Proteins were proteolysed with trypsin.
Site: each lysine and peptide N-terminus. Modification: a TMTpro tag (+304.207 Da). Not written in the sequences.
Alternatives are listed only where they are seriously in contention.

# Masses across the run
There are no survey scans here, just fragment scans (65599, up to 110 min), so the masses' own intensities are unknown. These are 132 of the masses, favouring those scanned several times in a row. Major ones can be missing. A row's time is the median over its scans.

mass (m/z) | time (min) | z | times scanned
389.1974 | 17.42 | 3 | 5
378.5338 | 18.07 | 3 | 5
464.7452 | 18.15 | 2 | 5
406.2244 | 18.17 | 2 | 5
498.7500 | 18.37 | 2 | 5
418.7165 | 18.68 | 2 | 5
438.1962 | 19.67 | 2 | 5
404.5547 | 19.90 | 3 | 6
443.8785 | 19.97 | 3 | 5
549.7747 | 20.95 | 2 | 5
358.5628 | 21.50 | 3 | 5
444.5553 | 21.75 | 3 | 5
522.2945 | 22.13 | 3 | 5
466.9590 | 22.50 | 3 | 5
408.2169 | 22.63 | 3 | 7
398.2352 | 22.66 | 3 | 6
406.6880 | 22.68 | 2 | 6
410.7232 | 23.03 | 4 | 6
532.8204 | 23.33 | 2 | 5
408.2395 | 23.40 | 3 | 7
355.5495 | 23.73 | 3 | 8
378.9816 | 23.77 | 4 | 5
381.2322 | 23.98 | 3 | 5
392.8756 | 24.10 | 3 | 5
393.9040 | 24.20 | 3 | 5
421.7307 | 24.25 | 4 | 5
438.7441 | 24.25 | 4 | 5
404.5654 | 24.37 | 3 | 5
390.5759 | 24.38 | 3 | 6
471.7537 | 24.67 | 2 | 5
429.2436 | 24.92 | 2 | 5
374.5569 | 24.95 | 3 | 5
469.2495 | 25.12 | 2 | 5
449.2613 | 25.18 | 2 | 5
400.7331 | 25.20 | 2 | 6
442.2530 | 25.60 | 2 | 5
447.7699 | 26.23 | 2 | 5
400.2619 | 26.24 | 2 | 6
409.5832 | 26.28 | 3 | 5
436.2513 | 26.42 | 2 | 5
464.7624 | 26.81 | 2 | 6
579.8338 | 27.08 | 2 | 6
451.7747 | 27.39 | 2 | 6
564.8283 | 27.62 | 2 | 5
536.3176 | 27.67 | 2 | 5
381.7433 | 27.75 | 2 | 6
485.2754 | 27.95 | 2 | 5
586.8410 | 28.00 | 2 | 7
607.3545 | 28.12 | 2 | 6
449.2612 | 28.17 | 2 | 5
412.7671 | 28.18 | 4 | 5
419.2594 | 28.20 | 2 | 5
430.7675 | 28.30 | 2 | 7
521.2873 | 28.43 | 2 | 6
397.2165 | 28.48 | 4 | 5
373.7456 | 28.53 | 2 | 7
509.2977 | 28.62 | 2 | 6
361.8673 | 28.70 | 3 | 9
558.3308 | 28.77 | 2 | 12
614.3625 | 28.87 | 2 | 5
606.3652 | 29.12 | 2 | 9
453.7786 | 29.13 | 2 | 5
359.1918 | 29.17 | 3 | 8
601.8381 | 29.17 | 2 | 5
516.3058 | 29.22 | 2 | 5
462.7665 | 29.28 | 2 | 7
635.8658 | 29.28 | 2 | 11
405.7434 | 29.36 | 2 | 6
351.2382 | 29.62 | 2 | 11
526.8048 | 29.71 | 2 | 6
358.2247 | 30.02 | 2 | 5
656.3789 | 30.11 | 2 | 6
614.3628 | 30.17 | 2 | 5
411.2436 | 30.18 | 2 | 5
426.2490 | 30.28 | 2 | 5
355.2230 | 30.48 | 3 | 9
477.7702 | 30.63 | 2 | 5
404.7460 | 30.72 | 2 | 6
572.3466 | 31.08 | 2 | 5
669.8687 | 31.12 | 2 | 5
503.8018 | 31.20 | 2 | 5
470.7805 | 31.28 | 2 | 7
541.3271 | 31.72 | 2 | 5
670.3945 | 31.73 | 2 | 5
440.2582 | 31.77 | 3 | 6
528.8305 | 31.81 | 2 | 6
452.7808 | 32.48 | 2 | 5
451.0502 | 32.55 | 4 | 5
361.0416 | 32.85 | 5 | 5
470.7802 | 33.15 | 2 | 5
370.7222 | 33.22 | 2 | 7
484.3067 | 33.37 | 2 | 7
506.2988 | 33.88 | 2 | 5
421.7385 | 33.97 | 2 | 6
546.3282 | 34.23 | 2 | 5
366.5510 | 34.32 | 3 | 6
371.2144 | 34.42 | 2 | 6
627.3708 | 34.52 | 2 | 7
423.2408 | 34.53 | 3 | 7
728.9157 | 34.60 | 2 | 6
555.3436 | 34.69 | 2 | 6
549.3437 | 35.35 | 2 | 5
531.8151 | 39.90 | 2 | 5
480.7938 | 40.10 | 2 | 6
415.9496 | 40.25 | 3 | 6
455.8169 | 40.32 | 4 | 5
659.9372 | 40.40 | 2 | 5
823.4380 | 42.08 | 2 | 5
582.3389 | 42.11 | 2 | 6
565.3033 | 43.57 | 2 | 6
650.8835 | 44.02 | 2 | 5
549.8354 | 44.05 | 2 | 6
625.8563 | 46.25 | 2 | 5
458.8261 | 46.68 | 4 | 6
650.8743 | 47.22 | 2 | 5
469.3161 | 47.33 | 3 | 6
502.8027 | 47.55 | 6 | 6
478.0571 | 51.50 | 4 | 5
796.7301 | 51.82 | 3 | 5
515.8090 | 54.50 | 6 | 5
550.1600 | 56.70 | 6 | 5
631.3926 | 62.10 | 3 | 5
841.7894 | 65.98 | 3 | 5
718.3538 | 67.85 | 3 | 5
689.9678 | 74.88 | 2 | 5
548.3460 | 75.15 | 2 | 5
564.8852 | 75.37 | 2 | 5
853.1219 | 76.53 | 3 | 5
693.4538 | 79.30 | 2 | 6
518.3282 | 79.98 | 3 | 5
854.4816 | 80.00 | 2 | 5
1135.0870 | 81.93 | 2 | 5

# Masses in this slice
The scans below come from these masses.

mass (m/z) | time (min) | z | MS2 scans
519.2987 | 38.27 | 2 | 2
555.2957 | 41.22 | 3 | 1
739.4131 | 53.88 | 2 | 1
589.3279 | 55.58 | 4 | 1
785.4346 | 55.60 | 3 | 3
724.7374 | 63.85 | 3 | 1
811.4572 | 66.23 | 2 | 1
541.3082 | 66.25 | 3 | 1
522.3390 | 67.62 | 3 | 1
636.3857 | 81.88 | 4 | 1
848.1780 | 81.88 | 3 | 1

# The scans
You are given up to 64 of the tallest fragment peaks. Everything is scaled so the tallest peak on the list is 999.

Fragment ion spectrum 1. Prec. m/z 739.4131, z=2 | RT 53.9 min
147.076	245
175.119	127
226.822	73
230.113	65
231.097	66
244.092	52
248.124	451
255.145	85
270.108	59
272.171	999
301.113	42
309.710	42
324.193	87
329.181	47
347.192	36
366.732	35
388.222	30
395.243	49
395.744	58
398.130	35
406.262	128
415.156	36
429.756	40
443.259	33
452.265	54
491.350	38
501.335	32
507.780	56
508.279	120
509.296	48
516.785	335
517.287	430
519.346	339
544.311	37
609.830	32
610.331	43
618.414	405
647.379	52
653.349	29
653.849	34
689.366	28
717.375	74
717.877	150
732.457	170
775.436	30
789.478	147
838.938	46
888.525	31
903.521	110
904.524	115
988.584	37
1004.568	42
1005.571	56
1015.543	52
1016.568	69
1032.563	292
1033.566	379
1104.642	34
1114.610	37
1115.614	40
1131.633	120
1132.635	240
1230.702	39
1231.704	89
Top hit: TIVNGNEVVTQ
Match probability: 99%
Fragment assignments:
mz,ion
248.124,y2
618.414,b3
1033.566,b7+i
519.346,b2
1032.563,b7
147.076,y1
732.457,b4
789.478,b5
406.262,b1
1131.633,b8
904.524,b6+i
903.521,b6
231.097,y2-NH3
230.113,y2-H2O
1015.543,b7-NH3
329.181,y3-H2O
1004.568,a7
301.113,int GNE
1115.614,b8-NH3+i
1230.702,b9
491.350,a2
1114.610,b8-NH3
347.192,y3
415.156,int NGNE
501.335,b2-H2O

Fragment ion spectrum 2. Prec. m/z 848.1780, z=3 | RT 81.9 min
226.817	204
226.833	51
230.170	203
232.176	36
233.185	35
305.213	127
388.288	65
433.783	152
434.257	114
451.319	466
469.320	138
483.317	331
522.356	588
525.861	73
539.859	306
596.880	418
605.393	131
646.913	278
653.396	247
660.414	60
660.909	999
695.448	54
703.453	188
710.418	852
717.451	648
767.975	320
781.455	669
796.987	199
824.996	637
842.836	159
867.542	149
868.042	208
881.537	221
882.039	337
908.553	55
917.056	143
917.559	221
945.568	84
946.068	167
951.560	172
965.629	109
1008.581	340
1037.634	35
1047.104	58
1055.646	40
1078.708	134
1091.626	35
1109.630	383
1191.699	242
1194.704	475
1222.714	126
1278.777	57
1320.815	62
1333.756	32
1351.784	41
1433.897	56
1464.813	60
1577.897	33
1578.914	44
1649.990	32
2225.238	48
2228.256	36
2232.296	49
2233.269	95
Top hit: EKVINQLTGGLAGMAK
Match probability: 99%
Fragment assignments:
mz,ion
660.909,b6²⁺
710.418,y4
781.455,y5
717.451,b7²⁺
824.996,b10²⁺
522.356,y2
451.319,y1
596.880,b5²⁺
1109.630,y9
1008.581,y8
882.039,b11²⁺+i
483.317,b3²⁺
767.975,b8²⁺
539.859,b4²⁺
653.396,y3
881.537,b11²⁺
917.559,b12²⁺+i
951.560,y7
946.068,b13²⁺+i
433.783,b2²⁺
917.056,b12²⁺
1078.708,b4
305.213,tag ion
1222.714,y10
434.257,b1
965.629,b3
945.568,b13²⁺
1320.815,b6
1464.813,y12
1433.897,b7
1091.626,y9-H2O
1577.897,y13
1333.756,y11-NH3

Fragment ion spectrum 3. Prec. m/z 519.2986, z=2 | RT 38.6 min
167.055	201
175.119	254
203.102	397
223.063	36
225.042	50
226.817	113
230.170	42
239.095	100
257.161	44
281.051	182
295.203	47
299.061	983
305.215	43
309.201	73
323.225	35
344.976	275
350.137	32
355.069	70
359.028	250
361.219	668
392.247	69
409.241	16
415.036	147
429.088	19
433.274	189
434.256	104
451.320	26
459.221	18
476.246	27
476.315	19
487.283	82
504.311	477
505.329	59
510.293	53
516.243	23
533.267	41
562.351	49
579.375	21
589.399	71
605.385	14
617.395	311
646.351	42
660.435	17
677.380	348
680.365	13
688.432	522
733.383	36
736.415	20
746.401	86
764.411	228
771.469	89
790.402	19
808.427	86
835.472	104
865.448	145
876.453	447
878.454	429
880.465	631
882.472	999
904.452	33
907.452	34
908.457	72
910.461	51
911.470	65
Top hit: SLGDSVR
Match probability: 99%
Fragment assignments:
mz,ion
361.219,y3
677.380,b4
175.119,y1
764.411,b5
746.401,b5-H2O
392.247,b1
505.329,b2
510.293,p-H2O²⁺
562.351,b3
257.161,y2-NH3
305.215,tag ion
646.351,y6
533.267,y5
476.246,y4
516.243,y5-NH3
736.415,a5
459.221,y4-NH3

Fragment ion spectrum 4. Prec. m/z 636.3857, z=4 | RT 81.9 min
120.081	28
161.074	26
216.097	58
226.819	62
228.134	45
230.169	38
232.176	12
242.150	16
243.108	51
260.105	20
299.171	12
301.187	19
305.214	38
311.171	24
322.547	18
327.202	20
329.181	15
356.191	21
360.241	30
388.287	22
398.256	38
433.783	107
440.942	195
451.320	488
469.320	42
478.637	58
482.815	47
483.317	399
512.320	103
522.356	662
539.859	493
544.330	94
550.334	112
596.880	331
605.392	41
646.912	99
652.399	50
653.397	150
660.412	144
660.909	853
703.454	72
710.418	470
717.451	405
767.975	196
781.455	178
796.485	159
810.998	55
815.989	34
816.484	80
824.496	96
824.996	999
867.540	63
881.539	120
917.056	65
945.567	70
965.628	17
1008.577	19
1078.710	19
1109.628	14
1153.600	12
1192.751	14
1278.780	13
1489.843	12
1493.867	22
The same neutral mass as scan 2, in a different charge state and at about the same time. Shared peaks include that scan's b13²⁺, y1, y2, y3, y4, y5, y8 and y9.
Top hit: EKVINQLTGGLAGMAK
Match probability: 98%
Fragment assignments:
mz,ion
824.996,b10²⁺
660.909,b6²⁺
522.356,y2
539.859,b4²⁺
451.320,y1
710.418,y4
717.451,b7²⁺
483.317,b3²⁺
596.880,b5²⁺
767.975,b8²⁺
781.455,y5
796.485,b9²⁺
653.397,y3
881.539,b11²⁺
433.783,b2²⁺
816.484,b10-NH3²⁺
945.567,b13²⁺
917.056,b12²⁺
216.097,int TGG
243.108,int NQ
652.399,b6-NH3²⁺
228.134,int IN
305.214,tag ion
815.989,b10-H2O²⁺
356.191,int INQ
260.105,int AGM
327.202,y3²⁺
1078.710,b4
1008.577,y8
965.628,b3
242.150,int QL
329.181,int LTGG
1109.628,y9
1192.751,b5
299.171,int GGLA

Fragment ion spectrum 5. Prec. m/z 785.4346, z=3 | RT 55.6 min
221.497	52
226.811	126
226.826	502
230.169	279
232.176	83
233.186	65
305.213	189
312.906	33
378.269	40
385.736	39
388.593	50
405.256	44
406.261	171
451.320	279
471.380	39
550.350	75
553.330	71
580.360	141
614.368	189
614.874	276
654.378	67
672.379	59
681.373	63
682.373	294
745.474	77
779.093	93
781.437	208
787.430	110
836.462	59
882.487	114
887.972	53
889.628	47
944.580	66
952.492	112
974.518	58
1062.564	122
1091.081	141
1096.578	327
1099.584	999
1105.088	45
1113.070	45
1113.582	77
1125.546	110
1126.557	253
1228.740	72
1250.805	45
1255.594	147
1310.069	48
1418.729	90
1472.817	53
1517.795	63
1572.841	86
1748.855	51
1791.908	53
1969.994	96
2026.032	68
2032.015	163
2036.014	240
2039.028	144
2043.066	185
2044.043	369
Top hit: TFEVTEDESKEK
Match probability: 99%
Fragment assignments:
mz,ion
682.373,b3
451.320,y1
614.874,y5²⁺
1126.557,b7
781.437,b4
305.213,tag ion
406.261,b1
1255.594,b8
580.360,y2
882.487,b5
952.492,b11²⁺
787.430,y8²⁺
550.350,y4²⁺
1228.740,y5
553.330,b2
654.378,a3
672.379,y6²⁺
1472.817,y7
887.972,b10²⁺
378.269,a1

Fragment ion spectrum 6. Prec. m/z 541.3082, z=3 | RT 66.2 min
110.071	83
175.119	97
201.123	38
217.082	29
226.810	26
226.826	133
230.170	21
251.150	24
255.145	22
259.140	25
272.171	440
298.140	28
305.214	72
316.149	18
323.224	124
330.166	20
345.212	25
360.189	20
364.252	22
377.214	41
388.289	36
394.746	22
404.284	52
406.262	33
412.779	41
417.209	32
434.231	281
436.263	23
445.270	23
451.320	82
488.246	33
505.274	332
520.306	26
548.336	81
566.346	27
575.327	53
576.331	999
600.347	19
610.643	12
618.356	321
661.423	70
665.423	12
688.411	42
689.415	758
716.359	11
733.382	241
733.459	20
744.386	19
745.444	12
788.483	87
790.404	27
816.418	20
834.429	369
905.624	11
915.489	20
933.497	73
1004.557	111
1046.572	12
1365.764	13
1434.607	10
Top hit: EAAIVTDIAGTTR
Match probability: 99%
Fragment assignments:
mz,ion
576.331,b3
689.415,b4
834.429,y8
505.274,y5
618.356,y6
434.231,y4
733.382,y7
1004.557,b7
175.119,y1
788.483,b5
548.336,a3
933.497,y9
305.214,tag ion
661.423,a4
377.214,y3
201.123,int VT
488.246,y5-NH3
406.262,a1
417.209,y4-NH3
217.082,int TD
298.140,int VTD-H2O
259.140,y2-NH3
915.489,y9-H2O
330.166,int TDI
360.189,y3-NH3
816.418,y8-H2O
600.347,y6-H2O
316.149,int VTD
716.359,y7-NH3

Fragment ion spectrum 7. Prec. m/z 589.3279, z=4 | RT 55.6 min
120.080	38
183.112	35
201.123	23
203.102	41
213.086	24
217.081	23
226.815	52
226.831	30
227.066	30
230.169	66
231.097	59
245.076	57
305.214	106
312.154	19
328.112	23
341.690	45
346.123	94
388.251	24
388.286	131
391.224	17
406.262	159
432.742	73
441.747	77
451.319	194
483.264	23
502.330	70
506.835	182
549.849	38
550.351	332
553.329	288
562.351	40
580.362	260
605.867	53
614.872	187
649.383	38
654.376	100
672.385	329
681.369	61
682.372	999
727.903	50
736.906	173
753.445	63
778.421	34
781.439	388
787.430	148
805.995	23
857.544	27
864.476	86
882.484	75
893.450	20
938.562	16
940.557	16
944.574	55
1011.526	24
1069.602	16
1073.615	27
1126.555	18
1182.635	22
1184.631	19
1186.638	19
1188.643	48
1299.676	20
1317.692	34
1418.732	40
The same neutral mass as scan 5, in a different charge state and at about the same time. Recurring here: scan 5's b5, b7, y1, y2, y4²⁺, y5²⁺, y6²⁺ and y8²⁺.
Top hit: TFEVTEDESKEK
Match probability: 99%
Fragment assignments:
mz,ion
682.372,b3
781.439,b4
550.351,y4²⁺
672.385,y6²⁺
553.329,b2
580.362,y2
451.319,y1
614.872,y5²⁺
506.835,y3²⁺
736.906,y7²⁺
406.262,b1
787.430,y8²⁺
305.214,tag ion
654.376,a3
346.123,int TED
864.476,b5-H2O
882.484,b5
753.445,a4
231.097,int TE
245.076,int ED
605.867,y5-H2O²⁺
727.903,y7-H2O²⁺
203.102,int TE-CO
562.351,y2-H2O
120.080,F immonium
649.383,int ESK
183.112,int VT-H2O
778.421,y8-H2O²⁺
227.066,int ED-H2O
1011.526,b6
213.086,int TE-H2O
201.123,int VT
217.081,int ES
328.112,int TED-H2O
1126.555,b7

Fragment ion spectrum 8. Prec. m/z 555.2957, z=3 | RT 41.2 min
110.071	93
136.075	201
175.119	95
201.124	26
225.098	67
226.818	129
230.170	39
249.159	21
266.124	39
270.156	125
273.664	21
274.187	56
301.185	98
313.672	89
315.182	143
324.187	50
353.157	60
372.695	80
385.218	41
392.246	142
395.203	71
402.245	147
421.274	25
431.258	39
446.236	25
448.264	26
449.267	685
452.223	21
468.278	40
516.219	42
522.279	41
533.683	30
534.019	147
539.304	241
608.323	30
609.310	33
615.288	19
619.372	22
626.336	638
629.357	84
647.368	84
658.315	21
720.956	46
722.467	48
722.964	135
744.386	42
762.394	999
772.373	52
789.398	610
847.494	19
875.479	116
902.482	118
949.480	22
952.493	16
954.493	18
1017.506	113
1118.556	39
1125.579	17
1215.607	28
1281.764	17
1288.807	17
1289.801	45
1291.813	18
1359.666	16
Top hit: SGPTDIYSHQVR
Match probability: 99%
Fragment assignments:
mz,ion
762.394,b5
449.267,b2
626.336,y5
789.398,y6
539.304,y4
136.075,Y immonium
402.245,y3
392.246,b1
270.156,y4²⁺
902.482,y7
875.479,b6
1017.506,y8
175.119,y1
110.071,H immonium
313.672,y5²⁺
647.368,b4
629.357,b4-H2O
395.203,y6²⁺
225.098,int SH
353.157,int SHQ
274.187,y2
772.373,y6-NH3
744.386,b5-H2O
516.219,int YSHQ
522.279,y4-NH3
385.218,y3-NH3
1118.556,y9
266.124,int HQ
431.258,b2-H2O
609.310,y5-NH3
608.323,y5-H2O
1215.607,y10
421.274,a2
619.372,a4
452.223,int SHQV
1125.579,b8

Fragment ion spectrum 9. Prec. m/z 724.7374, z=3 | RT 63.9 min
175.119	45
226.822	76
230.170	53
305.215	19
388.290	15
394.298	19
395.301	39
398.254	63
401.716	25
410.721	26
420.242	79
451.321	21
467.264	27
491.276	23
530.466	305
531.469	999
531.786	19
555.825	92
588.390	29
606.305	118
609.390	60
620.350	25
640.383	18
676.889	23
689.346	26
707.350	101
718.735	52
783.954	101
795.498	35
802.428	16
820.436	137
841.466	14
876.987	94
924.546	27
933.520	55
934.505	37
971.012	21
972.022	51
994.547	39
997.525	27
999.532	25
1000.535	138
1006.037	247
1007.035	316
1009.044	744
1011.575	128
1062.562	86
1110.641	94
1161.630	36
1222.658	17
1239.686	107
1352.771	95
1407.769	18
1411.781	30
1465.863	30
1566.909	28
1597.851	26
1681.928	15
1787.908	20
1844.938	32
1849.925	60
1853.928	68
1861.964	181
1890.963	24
Top hit: DADTLLEVSETSKR
Match probability: 99%
Fragment assignments:
mz,ion
820.436,b5
1011.575,y6
606.305,b3
1239.686,y8
783.954,y11²⁺
707.350,b4
1352.771,y9
876.987,y13²⁺
1110.641,y7
555.825,y7²⁺
1062.562,b7
420.242,b1
398.254,y4²⁺
933.520,b6
718.735,p-H2O³⁺
175.119,y1
994.547,y6-NH3
1161.630,b8
795.498,y4
1465.863,y10
1566.909,y11
924.546,y5
689.346,b4-H2O
620.350,y8²⁺
676.889,y9²⁺
491.276,b2
305.215,tag ion
1222.658,y8-NH3
802.428,b5-H2O
1681.928,y12
841.466,y12²⁺

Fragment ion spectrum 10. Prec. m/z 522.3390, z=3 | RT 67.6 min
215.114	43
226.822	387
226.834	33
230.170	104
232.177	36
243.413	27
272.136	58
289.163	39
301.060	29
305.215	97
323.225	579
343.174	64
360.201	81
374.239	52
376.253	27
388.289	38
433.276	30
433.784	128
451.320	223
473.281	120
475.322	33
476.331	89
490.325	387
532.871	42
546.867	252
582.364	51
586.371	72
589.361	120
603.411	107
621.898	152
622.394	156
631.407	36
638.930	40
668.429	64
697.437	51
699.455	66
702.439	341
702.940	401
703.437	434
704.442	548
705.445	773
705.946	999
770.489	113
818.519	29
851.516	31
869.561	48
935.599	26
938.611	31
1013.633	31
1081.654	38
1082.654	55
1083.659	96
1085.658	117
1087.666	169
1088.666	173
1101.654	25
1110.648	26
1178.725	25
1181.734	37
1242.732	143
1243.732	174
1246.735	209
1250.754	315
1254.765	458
Top hit: LKQ[Deamidated]ILANR
Match probability: 55%
Fragment assignments:
mz,ion
490.325,b3²⁺
546.867,b4²⁺
473.281,y4
603.411,b5²⁺
305.215,tag ion
360.201,y3
586.371,y5
343.174,y3-NH3
272.136,y2-NH3
638.930,b6²⁺
289.163,y2

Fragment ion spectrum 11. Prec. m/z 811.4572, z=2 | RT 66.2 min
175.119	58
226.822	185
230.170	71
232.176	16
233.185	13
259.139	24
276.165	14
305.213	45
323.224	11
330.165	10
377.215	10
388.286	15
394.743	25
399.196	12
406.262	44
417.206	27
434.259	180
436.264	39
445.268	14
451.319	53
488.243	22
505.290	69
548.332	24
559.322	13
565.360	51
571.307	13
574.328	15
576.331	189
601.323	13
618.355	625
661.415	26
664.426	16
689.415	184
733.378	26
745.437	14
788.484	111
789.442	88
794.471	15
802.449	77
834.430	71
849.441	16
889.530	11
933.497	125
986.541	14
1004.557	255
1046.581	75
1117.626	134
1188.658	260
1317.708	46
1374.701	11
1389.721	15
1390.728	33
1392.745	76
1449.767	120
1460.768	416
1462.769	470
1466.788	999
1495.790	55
The same neutral mass as scan 6, in a different charge state and at about the same time. The peaks in common include scan 6's b5, b7, y1, y3, y6, y7, y8 and y9.
Top hit: EAAIVTDIAGTTR
Match probability: 99%
Fragment assignments:
mz,ion
618.355,y6
1004.557,b7
576.331,b3
689.415,b4
434.259,b1
933.497,y9
788.484,b5
802.449,p-H2O²⁺
1046.581,y10
834.430,y8
505.290,b2
175.119,y1
305.213,tag ion
406.262,a1
417.206,y4-NH3
661.415,a4
733.378,y7
548.332,a3
259.139,y2-NH3
488.243,y5-NH3
276.165,y2
986.541,b7-H2O
601.323,y6-NH3
889.530,b6
330.165,int TDI
377.215,y3

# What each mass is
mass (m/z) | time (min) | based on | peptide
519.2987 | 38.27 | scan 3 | SLGDSVR
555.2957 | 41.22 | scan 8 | SGPTDIYSHQVR
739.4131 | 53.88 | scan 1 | TIVNGNEVVTQ
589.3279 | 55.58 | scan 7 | TFEVTEDESKEK
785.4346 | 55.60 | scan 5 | TFEVTEDESKEK
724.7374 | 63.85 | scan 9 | DADTLLEVSETSKR
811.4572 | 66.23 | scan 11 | EAAIVTDIAGTTR
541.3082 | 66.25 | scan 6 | EAAIVTDIAGTTR
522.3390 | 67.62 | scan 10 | LKQ[Deamidated]ILANR (uncertain)
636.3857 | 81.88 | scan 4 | EKVINQLTGGLAGMAK
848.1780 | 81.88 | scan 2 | EKVINQLTGGLAGMAK